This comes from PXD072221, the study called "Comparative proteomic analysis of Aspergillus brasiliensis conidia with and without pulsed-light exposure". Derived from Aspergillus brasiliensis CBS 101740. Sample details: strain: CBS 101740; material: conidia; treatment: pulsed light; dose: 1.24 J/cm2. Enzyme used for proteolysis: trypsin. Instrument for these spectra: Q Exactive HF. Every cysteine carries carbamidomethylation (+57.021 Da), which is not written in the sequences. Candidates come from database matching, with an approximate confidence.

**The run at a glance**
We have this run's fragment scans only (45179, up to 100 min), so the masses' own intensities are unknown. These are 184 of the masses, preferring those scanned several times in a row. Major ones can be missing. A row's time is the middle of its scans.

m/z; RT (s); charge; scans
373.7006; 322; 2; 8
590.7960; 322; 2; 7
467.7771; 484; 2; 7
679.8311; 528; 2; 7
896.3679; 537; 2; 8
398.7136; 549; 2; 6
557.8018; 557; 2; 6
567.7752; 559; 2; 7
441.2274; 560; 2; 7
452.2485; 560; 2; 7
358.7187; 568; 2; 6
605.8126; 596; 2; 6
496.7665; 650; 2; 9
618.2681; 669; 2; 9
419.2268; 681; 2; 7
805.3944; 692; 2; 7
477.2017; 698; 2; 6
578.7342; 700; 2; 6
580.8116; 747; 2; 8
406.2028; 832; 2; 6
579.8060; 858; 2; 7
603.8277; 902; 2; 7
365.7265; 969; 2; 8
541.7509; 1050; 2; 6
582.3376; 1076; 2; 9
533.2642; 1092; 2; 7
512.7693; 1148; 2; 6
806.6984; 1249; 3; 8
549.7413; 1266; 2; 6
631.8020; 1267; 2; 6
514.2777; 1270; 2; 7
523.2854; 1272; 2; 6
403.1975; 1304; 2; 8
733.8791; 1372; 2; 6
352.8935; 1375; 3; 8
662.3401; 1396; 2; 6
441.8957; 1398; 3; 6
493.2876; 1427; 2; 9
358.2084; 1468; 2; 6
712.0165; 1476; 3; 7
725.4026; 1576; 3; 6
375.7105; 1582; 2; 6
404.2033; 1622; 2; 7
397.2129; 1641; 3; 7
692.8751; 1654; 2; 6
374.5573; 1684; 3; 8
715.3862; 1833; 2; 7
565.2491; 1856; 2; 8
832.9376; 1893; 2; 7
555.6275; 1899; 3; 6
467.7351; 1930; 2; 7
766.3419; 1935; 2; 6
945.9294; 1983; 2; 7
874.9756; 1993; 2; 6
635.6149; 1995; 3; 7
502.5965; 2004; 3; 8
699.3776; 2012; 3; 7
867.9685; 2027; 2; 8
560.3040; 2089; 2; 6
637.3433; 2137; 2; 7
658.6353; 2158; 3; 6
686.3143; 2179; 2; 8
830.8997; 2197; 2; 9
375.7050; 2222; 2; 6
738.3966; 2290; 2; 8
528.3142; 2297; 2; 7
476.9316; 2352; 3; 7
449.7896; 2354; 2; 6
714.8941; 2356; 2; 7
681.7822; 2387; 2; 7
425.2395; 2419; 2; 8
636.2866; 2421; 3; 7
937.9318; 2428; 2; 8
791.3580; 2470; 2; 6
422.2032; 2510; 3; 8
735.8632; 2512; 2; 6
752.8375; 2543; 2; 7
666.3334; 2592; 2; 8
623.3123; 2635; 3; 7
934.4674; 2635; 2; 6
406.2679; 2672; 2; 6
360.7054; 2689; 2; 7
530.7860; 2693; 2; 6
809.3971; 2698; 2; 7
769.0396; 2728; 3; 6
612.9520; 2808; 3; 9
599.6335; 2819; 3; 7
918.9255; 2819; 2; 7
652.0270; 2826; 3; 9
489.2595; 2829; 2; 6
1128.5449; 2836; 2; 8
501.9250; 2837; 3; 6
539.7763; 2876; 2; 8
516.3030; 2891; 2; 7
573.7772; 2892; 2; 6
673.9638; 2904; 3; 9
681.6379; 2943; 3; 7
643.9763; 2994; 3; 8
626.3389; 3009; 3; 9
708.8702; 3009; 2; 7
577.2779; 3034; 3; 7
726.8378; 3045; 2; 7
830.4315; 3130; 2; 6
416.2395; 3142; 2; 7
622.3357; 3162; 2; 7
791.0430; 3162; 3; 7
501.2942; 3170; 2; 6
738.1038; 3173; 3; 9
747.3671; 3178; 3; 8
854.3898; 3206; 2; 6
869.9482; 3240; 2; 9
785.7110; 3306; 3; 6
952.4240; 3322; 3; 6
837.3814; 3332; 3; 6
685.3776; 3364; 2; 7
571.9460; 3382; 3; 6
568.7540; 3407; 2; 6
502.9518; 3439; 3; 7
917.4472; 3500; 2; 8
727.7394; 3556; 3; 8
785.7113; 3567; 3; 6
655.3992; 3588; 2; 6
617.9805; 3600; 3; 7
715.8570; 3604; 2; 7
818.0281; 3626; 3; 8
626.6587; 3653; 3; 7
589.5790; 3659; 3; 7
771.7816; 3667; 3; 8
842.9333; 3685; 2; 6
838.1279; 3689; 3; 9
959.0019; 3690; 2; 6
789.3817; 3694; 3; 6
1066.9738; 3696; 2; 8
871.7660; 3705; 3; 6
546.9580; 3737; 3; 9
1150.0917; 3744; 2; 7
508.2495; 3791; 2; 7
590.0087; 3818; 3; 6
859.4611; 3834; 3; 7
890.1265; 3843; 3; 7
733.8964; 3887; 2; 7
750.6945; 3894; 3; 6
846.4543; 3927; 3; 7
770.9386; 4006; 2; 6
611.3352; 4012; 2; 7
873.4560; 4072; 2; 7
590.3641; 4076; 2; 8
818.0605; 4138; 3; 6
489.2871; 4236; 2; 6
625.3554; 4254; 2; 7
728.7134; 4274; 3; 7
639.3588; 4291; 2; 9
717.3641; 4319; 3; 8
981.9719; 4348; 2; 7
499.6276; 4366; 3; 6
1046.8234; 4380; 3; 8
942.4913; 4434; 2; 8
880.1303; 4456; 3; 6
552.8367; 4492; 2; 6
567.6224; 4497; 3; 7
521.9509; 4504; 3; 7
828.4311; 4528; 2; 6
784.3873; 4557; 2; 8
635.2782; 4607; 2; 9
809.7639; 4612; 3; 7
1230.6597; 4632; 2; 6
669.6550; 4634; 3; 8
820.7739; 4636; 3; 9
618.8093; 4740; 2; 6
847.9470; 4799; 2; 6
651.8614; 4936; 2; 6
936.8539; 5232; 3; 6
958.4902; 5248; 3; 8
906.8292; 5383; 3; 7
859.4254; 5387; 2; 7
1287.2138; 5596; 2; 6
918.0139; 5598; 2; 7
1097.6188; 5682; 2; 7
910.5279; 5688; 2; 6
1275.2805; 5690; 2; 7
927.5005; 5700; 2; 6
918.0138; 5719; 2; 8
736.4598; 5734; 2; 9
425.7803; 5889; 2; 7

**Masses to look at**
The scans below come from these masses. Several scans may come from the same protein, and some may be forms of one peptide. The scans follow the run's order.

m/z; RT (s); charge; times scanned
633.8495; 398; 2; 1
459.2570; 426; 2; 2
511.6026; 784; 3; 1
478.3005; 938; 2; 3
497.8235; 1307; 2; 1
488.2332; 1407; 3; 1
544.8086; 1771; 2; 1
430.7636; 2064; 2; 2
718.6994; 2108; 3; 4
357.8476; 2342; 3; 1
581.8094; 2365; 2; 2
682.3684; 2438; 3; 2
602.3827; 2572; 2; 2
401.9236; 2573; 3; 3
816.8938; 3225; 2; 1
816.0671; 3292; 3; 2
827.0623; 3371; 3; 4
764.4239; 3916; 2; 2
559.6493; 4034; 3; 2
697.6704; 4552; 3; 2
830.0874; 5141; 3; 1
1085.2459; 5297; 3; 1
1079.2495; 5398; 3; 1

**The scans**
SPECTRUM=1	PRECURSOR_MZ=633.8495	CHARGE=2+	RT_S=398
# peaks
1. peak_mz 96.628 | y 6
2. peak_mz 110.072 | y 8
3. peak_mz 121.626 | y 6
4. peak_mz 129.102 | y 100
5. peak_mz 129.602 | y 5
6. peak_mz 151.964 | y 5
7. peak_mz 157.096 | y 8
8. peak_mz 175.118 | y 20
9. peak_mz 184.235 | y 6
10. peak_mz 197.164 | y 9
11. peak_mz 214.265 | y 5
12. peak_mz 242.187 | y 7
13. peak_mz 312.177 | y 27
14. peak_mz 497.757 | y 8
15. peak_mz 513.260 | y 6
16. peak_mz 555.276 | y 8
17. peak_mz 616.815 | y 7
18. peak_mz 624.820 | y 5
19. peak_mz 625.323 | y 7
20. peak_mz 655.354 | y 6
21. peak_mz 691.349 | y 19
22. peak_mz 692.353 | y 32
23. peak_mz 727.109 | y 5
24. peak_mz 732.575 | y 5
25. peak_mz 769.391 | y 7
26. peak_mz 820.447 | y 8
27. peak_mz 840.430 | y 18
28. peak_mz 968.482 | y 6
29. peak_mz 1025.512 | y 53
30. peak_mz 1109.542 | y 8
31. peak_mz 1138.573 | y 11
Identified fragments:
ion	m/z
y1	175.118
y2	312.177
y5	655.354
y6	769.391
y7	840.430
y8	968.482
y9	1025.512
y9++	513.260
b2	242.187
Imm-H	110.072
Potential peptides:
- KIGQANTLEHR 0.99
From: Inorganic pyrophosphatase (ASPBRDRAFT_117387, A0A1L9UVQ2)

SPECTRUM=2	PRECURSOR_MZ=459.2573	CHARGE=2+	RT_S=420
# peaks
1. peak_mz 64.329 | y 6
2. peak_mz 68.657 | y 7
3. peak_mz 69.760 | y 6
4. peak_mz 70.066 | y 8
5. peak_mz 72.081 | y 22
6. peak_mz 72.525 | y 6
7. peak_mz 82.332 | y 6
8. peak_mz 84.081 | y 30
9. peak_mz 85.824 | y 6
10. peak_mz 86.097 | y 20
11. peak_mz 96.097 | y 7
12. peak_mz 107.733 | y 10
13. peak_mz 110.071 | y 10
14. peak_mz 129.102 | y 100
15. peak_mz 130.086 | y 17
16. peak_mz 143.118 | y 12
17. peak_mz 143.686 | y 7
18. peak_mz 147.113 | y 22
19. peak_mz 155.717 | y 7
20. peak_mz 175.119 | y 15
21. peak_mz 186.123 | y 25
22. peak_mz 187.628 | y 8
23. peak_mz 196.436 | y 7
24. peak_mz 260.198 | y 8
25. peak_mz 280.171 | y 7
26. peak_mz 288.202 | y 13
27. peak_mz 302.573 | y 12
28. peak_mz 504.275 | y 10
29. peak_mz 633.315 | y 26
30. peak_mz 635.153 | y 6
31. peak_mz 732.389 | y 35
Identified fragments:
ion	m/z
y1	175.119
y2	288.202
y4	504.275
y5	633.315
y6	732.389
b2	186.123
Imm-V	72.081
Imm-K-NH3	84.081
Imm-L/I	86.097
Potential peptides:
- GKVESELR 0.99
From: ATP synthase subunit d, mitochondrial (ASPBRDRAFT_46373, A0A1L9UBK4)

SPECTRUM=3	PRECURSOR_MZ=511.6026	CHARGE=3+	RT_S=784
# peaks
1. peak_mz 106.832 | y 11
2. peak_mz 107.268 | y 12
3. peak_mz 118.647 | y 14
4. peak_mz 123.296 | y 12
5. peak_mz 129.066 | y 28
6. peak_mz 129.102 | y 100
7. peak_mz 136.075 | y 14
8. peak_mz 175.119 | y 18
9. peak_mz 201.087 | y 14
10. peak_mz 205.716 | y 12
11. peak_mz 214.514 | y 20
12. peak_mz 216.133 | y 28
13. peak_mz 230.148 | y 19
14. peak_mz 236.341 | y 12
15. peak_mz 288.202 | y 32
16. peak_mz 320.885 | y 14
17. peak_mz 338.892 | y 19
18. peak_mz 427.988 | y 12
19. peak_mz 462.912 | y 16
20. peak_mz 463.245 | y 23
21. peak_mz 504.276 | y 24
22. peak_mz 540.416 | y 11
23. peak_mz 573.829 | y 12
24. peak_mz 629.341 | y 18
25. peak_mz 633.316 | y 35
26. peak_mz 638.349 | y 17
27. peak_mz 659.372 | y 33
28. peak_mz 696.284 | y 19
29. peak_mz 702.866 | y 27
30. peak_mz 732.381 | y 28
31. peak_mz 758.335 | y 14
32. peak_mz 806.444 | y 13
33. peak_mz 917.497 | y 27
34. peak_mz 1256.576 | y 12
Relative to scan 2, this peptide measures about 615.29 Da heavier. The peaks in common include scan 2's y1, y2, y4, y5 and y6.
Identified fragments:
ion	m/z
y1	175.119
y2	288.202
y4	504.276
y5	633.316
y6	732.381
y8	917.497
y10++	573.829
y11++	638.349
y12++	702.866
b2	129.066
y11-H2O++	629.341
Potential peptides:
- GAEETKGKVESELR 0.99
From: ATP synthase subunit d, mitochondrial (ASPBRDRAFT_46373, A0A1L9UBK4)

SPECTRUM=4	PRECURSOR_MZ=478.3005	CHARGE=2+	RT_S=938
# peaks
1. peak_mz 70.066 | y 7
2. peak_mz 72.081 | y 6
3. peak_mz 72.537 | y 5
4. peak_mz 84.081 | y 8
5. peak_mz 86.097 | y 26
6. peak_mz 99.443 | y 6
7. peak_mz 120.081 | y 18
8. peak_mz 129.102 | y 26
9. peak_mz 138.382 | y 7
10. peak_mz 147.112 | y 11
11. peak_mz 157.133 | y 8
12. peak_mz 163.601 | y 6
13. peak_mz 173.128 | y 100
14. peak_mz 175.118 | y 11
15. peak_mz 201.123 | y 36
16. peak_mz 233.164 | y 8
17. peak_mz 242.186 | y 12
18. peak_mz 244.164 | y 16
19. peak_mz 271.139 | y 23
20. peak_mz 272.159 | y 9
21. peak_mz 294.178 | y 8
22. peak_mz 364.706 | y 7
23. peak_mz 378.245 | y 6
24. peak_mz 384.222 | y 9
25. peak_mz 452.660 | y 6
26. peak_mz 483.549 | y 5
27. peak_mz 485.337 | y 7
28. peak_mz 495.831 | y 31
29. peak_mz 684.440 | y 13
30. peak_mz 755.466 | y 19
Identified fragments:
ion	m/z
y1	147.112
y2	244.164
y4	485.337
y6	684.440
y7	755.466
y7++	378.245
b2	201.123
b3	272.159
y1-H2O	129.102
a2	173.128
int(LK)	242.186
int(AAQ)	271.139
int(LAAQ)	384.222
Imm-P	70.066
Imm-K-NH3	84.081
Imm-L/I	86.097
Potential peptides:
- SLAAQLKPK 0.99
From: Oxidoreductase (ASPBRDRAFT_176417, A0A1L9UMG6)

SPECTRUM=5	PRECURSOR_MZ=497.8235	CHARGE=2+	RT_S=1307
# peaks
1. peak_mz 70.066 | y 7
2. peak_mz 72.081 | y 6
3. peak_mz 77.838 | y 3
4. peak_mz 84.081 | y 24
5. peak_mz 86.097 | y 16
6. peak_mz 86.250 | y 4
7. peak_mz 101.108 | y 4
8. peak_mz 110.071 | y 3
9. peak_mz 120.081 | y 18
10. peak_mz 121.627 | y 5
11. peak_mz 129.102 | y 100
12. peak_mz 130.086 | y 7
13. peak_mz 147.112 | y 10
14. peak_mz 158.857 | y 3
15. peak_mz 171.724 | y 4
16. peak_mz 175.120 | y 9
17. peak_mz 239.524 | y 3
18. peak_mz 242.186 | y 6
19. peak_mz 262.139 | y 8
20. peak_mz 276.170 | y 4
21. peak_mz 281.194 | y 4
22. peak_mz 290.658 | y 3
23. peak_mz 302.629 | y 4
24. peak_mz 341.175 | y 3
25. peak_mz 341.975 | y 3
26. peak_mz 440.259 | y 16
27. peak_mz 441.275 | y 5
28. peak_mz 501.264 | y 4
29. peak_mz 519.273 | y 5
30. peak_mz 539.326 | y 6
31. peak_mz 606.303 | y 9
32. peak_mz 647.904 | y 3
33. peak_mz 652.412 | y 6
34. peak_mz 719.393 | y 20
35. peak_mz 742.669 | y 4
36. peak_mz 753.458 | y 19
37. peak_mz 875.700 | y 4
Identified fragments:
ion	m/z
y1	175.120
y4	440.259
y5	539.326
y6	652.412
y7	753.458
y8++	441.275
b2	242.186
Imm-P	70.066
Imm-V	72.081
Imm-K-NH3	84.081
Imm-L/I	86.097
Imm-K	101.108
Potential peptides:
- LKTLVPAPR 0.99
From: 40S ribosomal protein S27 (ASPBRDRAFT_191493, A0A1L9V2T0)

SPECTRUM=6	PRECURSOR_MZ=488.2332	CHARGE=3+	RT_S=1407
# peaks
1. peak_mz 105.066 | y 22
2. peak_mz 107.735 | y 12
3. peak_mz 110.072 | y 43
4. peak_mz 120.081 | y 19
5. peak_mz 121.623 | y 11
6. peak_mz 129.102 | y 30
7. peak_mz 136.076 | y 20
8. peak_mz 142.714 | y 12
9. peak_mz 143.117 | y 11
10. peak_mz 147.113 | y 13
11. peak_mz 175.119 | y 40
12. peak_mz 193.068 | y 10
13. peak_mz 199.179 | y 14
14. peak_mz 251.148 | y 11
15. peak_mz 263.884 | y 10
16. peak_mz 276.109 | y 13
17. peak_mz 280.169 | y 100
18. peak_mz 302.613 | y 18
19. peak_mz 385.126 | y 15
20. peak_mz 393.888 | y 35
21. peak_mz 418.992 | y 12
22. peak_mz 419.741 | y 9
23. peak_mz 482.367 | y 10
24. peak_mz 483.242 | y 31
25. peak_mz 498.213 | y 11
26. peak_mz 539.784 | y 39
Identified fragments:
ion	m/z
y1	175.119
y4++	280.169
y8++	483.242
y9++	539.784
b3	385.126
b3++	193.068
b4	498.213
int(HL)	251.148
Imm-H	110.072
Imm-F	120.081
Potential peptides:
- SCHLFSGDLRDR 0.90
From: Oxidoreductase (ASPBRDRAFT_176417, A0A1L9UMG6)

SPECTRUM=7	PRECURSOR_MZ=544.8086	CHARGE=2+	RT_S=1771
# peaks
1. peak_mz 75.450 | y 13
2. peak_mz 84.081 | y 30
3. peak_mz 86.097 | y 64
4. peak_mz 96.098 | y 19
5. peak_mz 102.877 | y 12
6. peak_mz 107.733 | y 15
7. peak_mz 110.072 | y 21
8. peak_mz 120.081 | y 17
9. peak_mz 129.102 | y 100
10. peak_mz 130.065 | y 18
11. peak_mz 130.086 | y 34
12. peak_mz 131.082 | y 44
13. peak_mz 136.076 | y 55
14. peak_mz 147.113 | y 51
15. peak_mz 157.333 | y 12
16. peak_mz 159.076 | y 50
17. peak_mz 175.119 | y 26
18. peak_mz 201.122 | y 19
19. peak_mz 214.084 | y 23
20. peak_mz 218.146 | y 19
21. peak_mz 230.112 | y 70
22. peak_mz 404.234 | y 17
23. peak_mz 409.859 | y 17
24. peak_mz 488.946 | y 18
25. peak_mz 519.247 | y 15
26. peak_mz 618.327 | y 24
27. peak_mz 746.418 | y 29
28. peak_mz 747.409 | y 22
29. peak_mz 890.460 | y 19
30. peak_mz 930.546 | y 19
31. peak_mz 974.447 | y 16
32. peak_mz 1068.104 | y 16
Identified fragments:
ion	m/z
y1	147.113
y2	218.146
y3	404.234
y4	519.247
y5	618.327
y6	746.418
y8	930.546
b2	159.076
b3	230.112
y1-H2O	129.102
y1-NH3	130.086
y2-NH3	201.122
a2	131.082
Imm-K-NH3	84.081
Imm-L/I	86.097
Potential peptides:
- SAALKVDWAK 0.99
From: ATP synthase subunit d, mitochondrial (ASPBRDRAFT_46373, A0A1L9UBK4)

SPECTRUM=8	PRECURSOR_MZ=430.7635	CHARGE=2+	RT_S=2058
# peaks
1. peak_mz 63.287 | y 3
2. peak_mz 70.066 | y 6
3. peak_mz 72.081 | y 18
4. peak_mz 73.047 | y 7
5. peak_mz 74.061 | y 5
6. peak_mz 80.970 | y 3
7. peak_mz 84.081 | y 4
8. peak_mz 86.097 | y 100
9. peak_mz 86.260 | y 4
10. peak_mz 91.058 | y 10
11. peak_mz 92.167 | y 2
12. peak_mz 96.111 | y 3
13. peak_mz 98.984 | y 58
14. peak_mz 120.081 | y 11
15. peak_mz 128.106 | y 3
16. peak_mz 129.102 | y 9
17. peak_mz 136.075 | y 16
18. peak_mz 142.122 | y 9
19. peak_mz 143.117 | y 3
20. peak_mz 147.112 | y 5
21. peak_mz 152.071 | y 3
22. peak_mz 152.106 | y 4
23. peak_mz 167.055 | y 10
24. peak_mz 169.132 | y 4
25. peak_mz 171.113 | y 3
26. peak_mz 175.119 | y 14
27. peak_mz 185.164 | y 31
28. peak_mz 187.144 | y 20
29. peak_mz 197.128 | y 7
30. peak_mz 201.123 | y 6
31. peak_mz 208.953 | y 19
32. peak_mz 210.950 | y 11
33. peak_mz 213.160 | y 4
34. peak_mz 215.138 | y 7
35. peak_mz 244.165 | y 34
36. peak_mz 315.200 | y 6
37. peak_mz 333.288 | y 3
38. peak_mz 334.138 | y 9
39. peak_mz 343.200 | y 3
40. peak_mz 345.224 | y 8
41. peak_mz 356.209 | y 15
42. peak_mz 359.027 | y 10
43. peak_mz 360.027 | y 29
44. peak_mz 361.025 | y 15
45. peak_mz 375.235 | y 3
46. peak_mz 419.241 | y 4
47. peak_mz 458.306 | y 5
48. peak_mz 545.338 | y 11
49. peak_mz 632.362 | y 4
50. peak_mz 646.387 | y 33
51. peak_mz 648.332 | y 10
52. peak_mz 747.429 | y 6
Identified fragments:
ion	m/z
y1	175.119
y3	345.224
y4	458.306
y5	545.338
y6	646.387
y7	747.429
b2	215.138
b2-H2O	197.128
a2	187.144
Imm-T	74.061
Imm-L/I	86.097
Potential peptides:
- LTTSLGLR 0.99
From: ATP synthase subunit d, mitochondrial (ASPBRDRAFT_46373, A0A1L9UBK4)

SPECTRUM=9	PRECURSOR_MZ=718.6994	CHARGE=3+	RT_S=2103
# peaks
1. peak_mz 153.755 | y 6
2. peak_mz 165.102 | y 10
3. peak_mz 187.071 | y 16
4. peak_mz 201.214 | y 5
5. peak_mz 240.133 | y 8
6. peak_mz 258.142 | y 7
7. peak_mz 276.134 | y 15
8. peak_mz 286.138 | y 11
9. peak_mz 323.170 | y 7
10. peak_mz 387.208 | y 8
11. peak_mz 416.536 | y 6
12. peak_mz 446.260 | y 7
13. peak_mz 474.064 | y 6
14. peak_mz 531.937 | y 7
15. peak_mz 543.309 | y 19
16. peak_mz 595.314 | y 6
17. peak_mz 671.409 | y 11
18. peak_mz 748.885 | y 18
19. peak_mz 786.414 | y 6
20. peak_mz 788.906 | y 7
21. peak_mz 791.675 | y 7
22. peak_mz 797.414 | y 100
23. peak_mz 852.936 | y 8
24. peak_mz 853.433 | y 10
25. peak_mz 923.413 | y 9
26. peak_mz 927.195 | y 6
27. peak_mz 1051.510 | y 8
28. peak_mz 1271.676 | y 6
Identified fragments:
ion	m/z
y4	446.260
y5	543.309
y6	671.409
y12	1271.676
y14++	748.885
y15++	797.414
b2	187.071
b3	286.138
y15-NH3++	788.906
y16-NH3++	852.936
a3	258.142
int(FQ)	276.134
int(QPP)	323.170
y16-NH3++ 13C	853.433
Potential peptides:
- EGVFQPPQAAQSQDKPGLEK 0.90
From: Oxidoreductase (ASPBRDRAFT_176417, A0A1L9UMG6)

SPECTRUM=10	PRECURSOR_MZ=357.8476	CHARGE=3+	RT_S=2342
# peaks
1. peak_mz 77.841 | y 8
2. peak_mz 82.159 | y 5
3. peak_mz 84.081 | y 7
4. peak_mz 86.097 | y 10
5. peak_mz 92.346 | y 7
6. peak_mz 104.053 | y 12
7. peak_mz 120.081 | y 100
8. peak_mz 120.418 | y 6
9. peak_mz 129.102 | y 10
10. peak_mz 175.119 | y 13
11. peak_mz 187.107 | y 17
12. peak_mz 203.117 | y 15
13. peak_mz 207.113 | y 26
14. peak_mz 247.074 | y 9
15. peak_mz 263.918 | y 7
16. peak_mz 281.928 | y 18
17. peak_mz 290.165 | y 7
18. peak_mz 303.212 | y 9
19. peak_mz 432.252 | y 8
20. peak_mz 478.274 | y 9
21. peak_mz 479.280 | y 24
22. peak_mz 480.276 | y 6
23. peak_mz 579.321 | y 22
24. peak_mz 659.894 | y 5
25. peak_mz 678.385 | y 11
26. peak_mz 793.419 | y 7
Identified fragments:
ion	m/z
y1	175.119
y2	303.212
y3	432.252
y4	579.321
y4++	290.165
y5	678.385
y6	793.419
int(MD)	247.074
Imm-K-NH3	84.081
Imm-M	104.053
Imm-F	120.081
Potential peptides:
- FMDVFEKR 0.99
From: Glutathione S-transferase (ASPBRDRAFT_126401, A0A1L9UJC9)

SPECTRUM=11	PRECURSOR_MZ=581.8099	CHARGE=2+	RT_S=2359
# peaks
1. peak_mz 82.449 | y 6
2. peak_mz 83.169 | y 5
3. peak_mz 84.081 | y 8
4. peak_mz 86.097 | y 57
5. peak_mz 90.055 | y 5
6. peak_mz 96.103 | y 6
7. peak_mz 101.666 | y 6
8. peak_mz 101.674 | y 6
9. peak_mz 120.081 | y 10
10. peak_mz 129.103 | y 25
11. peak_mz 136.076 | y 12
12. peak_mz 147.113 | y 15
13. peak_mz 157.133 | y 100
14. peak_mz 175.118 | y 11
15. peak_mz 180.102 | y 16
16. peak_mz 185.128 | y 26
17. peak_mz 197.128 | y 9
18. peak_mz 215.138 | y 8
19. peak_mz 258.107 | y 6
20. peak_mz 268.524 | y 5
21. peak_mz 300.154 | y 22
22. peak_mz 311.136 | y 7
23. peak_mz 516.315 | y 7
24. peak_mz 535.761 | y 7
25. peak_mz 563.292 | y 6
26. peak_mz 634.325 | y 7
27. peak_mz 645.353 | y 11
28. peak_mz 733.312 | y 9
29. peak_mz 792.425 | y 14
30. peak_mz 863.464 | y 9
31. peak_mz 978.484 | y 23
Identified fragments:
ion	m/z
y1	147.113
y5	516.315
y6	645.353
y7	792.425
y8	863.464
y9	978.484
b2	185.128
b3	300.154
y1-H2O	129.103
a2	157.133
Imm-K-NH3	84.081
Imm-L/I	86.097
Imm-F	120.081
Potential peptides:
- AIDAFEAQAVK 0.99
From: ATP synthase subunit d, mitochondrial (ASPBRDRAFT_46373, A0A1L9UBK4)

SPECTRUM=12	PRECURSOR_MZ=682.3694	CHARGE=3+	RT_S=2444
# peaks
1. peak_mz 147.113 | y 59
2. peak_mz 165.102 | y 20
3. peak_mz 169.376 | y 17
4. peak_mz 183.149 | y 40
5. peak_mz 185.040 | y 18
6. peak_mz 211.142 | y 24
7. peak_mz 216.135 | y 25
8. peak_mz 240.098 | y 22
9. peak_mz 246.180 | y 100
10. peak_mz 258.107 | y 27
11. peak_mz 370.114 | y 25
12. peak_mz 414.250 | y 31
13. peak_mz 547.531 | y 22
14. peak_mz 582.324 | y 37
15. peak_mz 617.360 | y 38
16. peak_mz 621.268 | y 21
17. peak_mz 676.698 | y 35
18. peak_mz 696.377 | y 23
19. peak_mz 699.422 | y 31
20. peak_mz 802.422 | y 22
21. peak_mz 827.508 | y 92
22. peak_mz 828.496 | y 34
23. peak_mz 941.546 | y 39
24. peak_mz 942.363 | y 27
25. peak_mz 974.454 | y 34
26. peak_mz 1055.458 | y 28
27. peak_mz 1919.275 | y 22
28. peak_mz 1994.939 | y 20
Identified fragments:
ion	m/z
y1	147.113
y2	246.180
y5	617.360
y7++	414.250
y8	941.546
b2	258.107
b2-H2O	240.098
int(PI-CO)	183.149
int(PI)	211.142
int(SK)	216.135
int(PIKQD)	582.324
Potential peptides:
- QEISKEEFLNPIKQDVK 0.90
From: Inorganic pyrophosphatase (ASPBRDRAFT_117387, A0A1L9UVQ2)

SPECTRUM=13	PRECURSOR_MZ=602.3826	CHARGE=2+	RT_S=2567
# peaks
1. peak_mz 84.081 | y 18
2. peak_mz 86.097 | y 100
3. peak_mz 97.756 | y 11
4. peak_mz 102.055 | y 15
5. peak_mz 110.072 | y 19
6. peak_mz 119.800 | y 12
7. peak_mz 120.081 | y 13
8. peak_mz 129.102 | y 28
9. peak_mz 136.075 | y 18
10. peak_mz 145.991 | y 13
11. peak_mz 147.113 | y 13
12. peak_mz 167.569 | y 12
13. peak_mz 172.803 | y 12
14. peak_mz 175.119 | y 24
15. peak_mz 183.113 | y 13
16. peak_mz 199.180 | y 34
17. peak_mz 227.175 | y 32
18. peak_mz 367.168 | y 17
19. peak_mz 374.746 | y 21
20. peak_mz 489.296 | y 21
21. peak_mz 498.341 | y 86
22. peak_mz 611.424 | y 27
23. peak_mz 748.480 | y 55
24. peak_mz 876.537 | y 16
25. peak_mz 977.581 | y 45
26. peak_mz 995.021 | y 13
Identified fragments:
ion	m/z
y1	175.119
y4	498.341
y5	611.424
y6	748.480
y6++	374.746
y7	876.537
y8	977.581
y8++	489.296
b2	227.175
a2	199.180
Imm-L/I	86.097
Imm-H	110.072
Potential peptides:
- ILTQHIPILR 0.99
From: Glutathione S-transferase (ASPBRDRAFT_126401, A0A1L9UJC9)

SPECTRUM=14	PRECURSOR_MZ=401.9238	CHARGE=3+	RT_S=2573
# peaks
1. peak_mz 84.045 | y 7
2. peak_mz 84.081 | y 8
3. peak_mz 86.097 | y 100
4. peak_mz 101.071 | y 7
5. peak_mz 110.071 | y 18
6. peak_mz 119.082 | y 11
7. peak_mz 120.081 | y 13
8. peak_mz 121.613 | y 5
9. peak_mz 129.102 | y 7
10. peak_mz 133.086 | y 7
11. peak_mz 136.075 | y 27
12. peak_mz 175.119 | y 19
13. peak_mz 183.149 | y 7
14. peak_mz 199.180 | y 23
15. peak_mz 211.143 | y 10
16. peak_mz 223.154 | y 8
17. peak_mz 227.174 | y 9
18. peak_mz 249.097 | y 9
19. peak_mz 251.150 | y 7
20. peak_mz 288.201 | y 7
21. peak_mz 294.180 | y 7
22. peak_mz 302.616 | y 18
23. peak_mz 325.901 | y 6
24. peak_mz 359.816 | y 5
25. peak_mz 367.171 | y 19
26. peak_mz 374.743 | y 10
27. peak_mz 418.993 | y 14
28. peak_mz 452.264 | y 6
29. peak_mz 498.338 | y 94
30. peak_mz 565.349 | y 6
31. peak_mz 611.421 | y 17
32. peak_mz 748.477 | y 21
The same neutral mass as scan 13, in a different charge state and at about the same time. Shared peaks include that scan's b2, y1, y4, y5, y6 and y6++.
Identified fragments:
ion	m/z
y1	175.119
y2	288.201
y4	498.338
y5	611.421
y6	748.477
y6++	374.743
b2	227.174
a2	199.180
int(IP-CO)	183.149
int(IP)	211.143
int(HI-CO)	223.154
int(HI)	251.150
int(TQH)	367.171
Imm-Q-NH3	84.045
Imm-L/I	86.097
Imm-Q	101.071
Imm-H	110.071
Potential peptides:
- ILTQHIPILR 0.99
From: Glutathione S-transferase (ASPBRDRAFT_126401, A0A1L9UJC9)

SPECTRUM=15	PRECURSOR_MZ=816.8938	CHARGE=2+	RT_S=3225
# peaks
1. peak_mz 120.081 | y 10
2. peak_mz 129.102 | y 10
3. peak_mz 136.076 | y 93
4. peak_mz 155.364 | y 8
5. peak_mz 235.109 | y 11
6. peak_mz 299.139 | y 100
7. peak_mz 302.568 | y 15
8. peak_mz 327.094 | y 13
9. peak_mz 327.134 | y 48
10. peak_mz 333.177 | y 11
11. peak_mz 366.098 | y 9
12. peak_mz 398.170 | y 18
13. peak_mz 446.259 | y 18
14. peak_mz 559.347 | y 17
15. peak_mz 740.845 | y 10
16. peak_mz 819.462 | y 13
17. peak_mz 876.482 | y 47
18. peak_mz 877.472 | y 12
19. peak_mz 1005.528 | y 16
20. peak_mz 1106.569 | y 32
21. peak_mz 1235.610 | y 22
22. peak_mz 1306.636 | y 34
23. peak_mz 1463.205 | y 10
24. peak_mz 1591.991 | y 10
Identified fragments:
ion	m/z
y3	333.177
y4	446.259
y5	559.347
y7	819.462
y8	876.482
y9	1005.528
y10	1106.569
y11	1235.610
y12	1306.636
b2	327.134
b3	398.170
y1-H2O	129.102
a2	299.139
int(YA)	235.109
Imm-Y	136.076
Potential peptides:
- YYAETEGPYLLGEK 0.99
From: Glutathione S-transferase (ASPBRDRAFT_126401, A0A1L9UJC9)

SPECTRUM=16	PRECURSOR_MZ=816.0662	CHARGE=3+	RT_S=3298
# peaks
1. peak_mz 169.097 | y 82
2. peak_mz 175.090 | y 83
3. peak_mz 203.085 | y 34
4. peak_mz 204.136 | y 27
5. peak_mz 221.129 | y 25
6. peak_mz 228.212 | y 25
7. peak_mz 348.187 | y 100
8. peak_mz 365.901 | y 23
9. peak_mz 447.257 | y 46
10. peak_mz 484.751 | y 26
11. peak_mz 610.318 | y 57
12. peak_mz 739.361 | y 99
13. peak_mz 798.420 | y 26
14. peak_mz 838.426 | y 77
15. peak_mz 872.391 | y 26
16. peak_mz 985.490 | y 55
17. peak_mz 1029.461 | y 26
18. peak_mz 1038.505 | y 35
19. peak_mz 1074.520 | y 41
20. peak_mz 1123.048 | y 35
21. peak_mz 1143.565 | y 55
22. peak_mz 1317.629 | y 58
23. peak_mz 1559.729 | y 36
Identified fragments:
ion	m/z
y2	204.136
y4	348.187
y5	447.257
y6	610.318
y7	739.361
y8	838.426
y9	985.490
y11	1143.565
y13	1317.629
y15	1559.729
y20++	1038.505
b2	203.085
a2	175.090
int(AP)	169.097
Potential peptides:
- MAPASEATKLESSGTFVEYVGSGK 0.99
From: Oxidoreductase (ASPBRDRAFT_176417, A0A1L9UMG6)

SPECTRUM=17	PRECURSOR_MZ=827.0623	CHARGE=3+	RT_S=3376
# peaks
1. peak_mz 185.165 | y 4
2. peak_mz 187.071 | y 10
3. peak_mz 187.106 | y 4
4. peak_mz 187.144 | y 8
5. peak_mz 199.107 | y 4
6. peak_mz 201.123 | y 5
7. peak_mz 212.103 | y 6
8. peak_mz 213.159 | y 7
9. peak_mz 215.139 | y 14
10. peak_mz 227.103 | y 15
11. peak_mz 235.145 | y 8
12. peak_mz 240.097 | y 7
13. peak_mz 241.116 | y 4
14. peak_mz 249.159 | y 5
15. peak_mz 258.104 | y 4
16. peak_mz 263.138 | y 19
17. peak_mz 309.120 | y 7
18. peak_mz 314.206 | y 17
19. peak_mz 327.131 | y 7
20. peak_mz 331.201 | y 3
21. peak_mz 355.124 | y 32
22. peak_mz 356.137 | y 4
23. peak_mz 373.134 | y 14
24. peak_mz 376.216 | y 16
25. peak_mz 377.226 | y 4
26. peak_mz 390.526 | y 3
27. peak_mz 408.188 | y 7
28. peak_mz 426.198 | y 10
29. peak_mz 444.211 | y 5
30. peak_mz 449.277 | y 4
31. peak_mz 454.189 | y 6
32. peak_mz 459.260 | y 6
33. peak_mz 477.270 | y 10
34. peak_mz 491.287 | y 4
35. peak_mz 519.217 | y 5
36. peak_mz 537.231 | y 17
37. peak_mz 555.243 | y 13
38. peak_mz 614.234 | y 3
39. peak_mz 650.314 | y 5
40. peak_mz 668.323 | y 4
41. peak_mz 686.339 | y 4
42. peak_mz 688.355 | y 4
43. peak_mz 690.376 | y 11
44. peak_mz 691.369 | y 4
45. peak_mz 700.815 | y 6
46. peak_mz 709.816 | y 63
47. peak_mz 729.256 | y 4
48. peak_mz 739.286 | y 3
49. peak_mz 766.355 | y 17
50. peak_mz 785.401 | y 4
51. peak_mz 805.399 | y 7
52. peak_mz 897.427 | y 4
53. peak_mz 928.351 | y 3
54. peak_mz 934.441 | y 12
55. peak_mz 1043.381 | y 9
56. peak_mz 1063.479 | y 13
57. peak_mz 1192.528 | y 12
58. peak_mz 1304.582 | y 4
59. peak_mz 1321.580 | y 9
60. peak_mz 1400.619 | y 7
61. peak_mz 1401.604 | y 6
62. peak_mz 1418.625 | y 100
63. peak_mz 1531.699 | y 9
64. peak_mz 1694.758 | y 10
Identified fragments:
ion	m/z
y4	491.287
y6	690.376
y7	805.399
y8	934.441
y9	1063.479
y10	1192.528
y11	1321.580
y12	1418.625
y12++	709.816
y13	1531.699
y13++	766.355
y14	1694.758
y15++	897.427
b2	187.071
b3	258.104
b4	373.134
b7	686.339
b8	785.401
y12-H2O	1400.619
y12-NH3	1401.604
y12-H2O++	700.815
b3-H2O	240.097
b4-H2O	355.124
b5-H2O	454.189
b6-H2O	555.243
b7-H2O	668.323
int(IV-CO)	185.165
int(TI-CO)	187.144
int(PE-CO)	199.107
int(VT)	201.123
int(IV)	213.159
int(TI)	215.139
int(PE)	227.103
int(VY-CO)	235.145
int(VY)	263.138
int(VTI)	314.206
int(TIVY)	477.270
int(PEEEED)	729.256
Potential peptides:
- EGADVTIVYLPEEEEDAQDTKK 0.99
From: Oxidoreductase (ASPBRDRAFT_176417, A0A1L9UMG6)

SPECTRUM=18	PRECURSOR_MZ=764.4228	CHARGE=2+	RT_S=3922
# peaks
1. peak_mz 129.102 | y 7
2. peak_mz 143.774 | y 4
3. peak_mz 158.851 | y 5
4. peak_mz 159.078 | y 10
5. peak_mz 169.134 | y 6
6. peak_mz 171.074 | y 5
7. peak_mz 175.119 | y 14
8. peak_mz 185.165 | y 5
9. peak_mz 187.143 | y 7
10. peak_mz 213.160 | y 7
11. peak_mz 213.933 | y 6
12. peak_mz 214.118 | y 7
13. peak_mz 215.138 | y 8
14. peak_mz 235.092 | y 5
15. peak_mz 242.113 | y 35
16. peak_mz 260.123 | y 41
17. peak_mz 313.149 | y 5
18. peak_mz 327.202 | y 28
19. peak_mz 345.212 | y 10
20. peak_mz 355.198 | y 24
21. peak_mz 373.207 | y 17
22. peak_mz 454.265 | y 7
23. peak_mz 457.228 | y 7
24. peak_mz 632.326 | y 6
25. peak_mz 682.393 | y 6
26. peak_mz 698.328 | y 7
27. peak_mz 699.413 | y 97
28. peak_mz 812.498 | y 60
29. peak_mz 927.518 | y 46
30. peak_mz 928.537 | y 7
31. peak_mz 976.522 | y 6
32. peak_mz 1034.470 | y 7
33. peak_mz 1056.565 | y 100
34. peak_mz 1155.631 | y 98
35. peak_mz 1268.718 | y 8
Identified fragments:
ion	m/z
y1	175.119
y6	699.413
y7	812.498
y8	927.518
y9	1056.565
y10	1155.631
y11	1268.718
b2	159.078
b3	260.123
b4	373.207
y6-NH3	682.393
b3-H2O	242.113
b4-H2O	355.198
b5-H2O	454.265
b7-H2O	698.328
a4	345.212
int(IV-CO)	185.165
int(TI-CO)	187.143
int(IV)	213.160
int(TI)	215.138
int(PQS)	313.149
int(IVED)	457.228
Potential peptides:
- TGTIVEDLPQSLVR 0.99
From: Glutathione S-transferase (ASPBRDRAFT_126401, A0A1L9UJC9)

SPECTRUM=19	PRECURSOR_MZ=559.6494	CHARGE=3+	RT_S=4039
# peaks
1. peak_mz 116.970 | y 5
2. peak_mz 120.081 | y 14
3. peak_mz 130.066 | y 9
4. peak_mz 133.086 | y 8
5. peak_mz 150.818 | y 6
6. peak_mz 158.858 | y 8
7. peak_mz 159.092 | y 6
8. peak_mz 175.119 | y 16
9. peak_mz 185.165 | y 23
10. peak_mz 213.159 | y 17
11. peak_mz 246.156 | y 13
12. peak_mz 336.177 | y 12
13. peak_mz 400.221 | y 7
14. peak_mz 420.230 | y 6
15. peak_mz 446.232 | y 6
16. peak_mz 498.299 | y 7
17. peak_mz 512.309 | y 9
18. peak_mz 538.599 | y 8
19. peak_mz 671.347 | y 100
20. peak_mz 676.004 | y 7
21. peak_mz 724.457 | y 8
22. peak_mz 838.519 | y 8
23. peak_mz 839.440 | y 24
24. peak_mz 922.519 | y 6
Identified fragments:
ion	m/z
y1	175.119
y2	246.156
y4	446.232
y6	671.347
y6++	336.177
y8	839.440
y8++	420.230
b2	213.159
b5	498.299
b7	724.457
b8	838.519
a2	185.165
Potential peptides:
- VLAVDLLNPAPQAEAR 0.99
From: 40S ribosomal protein S27 (ASPBRDRAFT_191493, A0A1L9V2T0)

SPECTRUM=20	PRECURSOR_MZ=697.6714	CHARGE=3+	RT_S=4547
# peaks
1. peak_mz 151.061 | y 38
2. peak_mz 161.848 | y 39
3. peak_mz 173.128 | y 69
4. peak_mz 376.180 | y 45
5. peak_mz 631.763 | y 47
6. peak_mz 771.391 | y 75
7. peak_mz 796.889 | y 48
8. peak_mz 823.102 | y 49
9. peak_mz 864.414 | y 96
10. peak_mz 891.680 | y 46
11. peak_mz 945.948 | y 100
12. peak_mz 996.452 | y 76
Identified fragments:
ion	m/z
y12++	771.391
y14++	864.414
y15++	945.948
y16++	996.452
a2	173.128
Potential peptides:
- VTYADFAIYQIMDNDRR 0.90
From: Glutathione S-transferase (ASPBRDRAFT_126401, A0A1L9UJC9)

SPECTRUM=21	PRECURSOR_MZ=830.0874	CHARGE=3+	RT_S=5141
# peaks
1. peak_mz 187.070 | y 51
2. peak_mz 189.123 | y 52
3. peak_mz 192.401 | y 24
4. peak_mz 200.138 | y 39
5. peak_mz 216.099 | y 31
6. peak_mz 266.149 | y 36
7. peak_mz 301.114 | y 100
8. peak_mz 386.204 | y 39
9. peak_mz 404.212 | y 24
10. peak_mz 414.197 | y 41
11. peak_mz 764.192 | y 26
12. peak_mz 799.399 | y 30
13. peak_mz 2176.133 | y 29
Identified fragments:
ion	m/z
y2	189.123
y5	404.212
b2	187.070
b3	301.114
b4	414.197
y5-H2O	386.204
int(SGA)	216.099
int(PPA)	266.149
Potential peptides:
- GENLPPAPIDGSVDKWFFISGAAV selected as M+1 0.60
From: Inorganic pyrophosphatase (ASPBRDRAFT_117387, A0A1L9UVQ2), if the peptide is right

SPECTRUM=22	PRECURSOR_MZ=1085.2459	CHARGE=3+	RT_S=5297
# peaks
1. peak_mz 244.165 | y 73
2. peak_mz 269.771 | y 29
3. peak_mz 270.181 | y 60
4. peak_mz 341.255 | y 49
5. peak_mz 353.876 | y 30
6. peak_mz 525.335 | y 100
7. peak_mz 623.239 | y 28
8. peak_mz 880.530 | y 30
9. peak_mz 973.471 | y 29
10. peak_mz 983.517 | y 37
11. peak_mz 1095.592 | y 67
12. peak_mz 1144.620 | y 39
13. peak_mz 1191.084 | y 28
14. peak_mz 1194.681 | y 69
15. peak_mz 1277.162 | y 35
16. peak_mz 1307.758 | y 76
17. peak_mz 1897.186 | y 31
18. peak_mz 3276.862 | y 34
Identified fragments:
ion	m/z
y2	244.165
y5	525.335
y10	1095.592
y11	1194.681
y12	1307.758
b3	270.181
int(KVI)	341.255
Potential peptides:
- VLGVM[+15.9949]ALLDEEETDWKVIVIDINDPLAPK selected as M+2 0.50
- VLGVMALLDEEETDW[+15.9949]KVIVIDINDPLAPK selected as M+2 0.10
From: Inorganic pyrophosphatase (ASPBRDRAFT_117387, A0A1L9UVQ2), if the peptide is right

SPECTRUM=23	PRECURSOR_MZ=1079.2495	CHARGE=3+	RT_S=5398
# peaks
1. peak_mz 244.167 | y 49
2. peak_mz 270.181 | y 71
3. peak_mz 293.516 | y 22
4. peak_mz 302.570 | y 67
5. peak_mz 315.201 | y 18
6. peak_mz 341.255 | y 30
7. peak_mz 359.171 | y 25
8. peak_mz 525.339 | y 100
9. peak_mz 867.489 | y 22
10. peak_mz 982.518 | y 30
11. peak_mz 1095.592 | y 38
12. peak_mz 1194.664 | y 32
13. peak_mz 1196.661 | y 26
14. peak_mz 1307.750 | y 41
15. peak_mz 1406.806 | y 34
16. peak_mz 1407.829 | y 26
Identified fragments:
ion	m/z
y2	244.167
y3	315.201
y5	525.339
y8	867.489
y9	982.518
y10	1095.592
y11	1194.664
y12	1307.750
y13	1406.806
b3	270.181
int(KVI)	341.255
int(GVMA)	359.171
Potential peptides:
- VLGVMALLDEEETDWKVIVIDINDPLAPK 0.90
From: Inorganic pyrophosphatase (ASPBRDRAFT_117387, A0A1L9UVQ2)

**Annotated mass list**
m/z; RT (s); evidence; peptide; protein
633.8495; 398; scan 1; KIGQANTLEHR; Inorganic pyrophosphatase (A0A1L9UVQ2)
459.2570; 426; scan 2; GKVESELR; ATP synthase subunit d, mitochondrial (A0A1L9UBK4)
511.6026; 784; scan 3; GAEETKGKVESELR; ATP synthase subunit d, mitochondrial (A0A1L9UBK4)
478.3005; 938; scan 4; SLAAQLKPK; Oxidoreductase (A0A1L9UMG6)
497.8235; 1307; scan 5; LKTLVPAPR; 40S ribosomal protein S27 (A0A1L9V2T0)
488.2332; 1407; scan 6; SCHLFSGDLRDR; Oxidoreductase (A0A1L9UMG6)
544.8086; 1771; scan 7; SAALKVDWAK; ATP synthase subunit d, mitochondrial (A0A1L9UBK4)
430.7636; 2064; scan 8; LTTSLGLR; ATP synthase subunit d, mitochondrial (A0A1L9UBK4)
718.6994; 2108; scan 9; EGVFQPPQAAQSQDKPGLEK; Oxidoreductase (A0A1L9UMG6)
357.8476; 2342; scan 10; FMDVFEKR; Glutathione S-transferase (A0A1L9UJC9)
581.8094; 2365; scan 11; AIDAFEAQAVK; ATP synthase subunit d, mitochondrial (A0A1L9UBK4)
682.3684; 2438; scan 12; QEISKEEFLNPIKQDVK; Inorganic pyrophosphatase (A0A1L9UVQ2)
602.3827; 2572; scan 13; ILTQHIPILR; Glutathione S-transferase (A0A1L9UJC9)
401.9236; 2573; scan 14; ILTQHIPILR; Glutathione S-transferase (A0A1L9UJC9)
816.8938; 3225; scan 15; YYAETEGPYLLGEK; Glutathione S-transferase (A0A1L9UJC9)
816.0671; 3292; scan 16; MAPASEATKLESSGTFVEYVGSGK; Oxidoreductase (A0A1L9UMG6)
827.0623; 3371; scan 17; EGADVTIVYLPEEEEDAQDTKK; Oxidoreductase (A0A1L9UMG6)
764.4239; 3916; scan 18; TGTIVEDLPQSLVR; Glutathione S-transferase (A0A1L9UJC9)
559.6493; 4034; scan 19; VLAVDLLNPAPQAEAR; 40S ribosomal protein S27 (A0A1L9V2T0)
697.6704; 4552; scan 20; VTYADFAIYQIMDNDRR; Glutathione S-transferase (A0A1L9UJC9)
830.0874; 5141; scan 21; GENLPPAPIDGSVDKWFFISGAAV selected as M+1 (uncertain); Inorganic pyrophosphatase (A0A1L9UVQ2), if the peptide is right
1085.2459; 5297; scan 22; VLGVM[+15.9949]ALLDEEETDWKVIVIDINDPLAPK selected as M+2 (uncertain); Inorganic pyrophosphatase (A0A1L9UVQ2), if the peptide is right
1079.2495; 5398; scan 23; VLGVMALLDEEETDWKVIVIDINDPLAPK; Inorganic pyrophosphatase (A0A1L9UVQ2)

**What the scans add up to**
- Scans 1, 12 and 23: 3 peptides of Inorganic pyrophosphatase (ASPBRDRAFT_117387, A0A1L9UVQ2). These scans cover residues 7-17, 58-74 and 140-168 of its 287 residues. Scans 21 and 22 may belong here too.
- Scans 2, 3, 7, 8 and 11: 5 peptides of ATP synthase subunit d, mitochondrial (ASPBRDRAFT_46373, A0A1L9UBK4). These scans cover residues 5-22 and 91-115 of its 173 residues.
- Scans 4, 6, 9, 16 and 17: 5 peptides of Oxidoreductase (ASPBRDRAFT_176417, A0A1L9UMG6). These scans cover residues 8-27, 29-52, 78-99, 107-118 and 218-226 of its 297 residues.
- Scans 5 and 19: 2 peptides of 40S ribosomal protein S27 (ASPBRDRAFT_191493, A0A1L9V2T0). These scans cover residues 398-413 and 417-425 of its 478 residues.
- Scans 10, 13, 14, 15, 18 and 20: 5 peptides of Glutathione S-transferase (ASPBRDRAFT_126401, A0A1L9UJC9). These scans cover residues 73-82 and 142-194 of its 205 residues.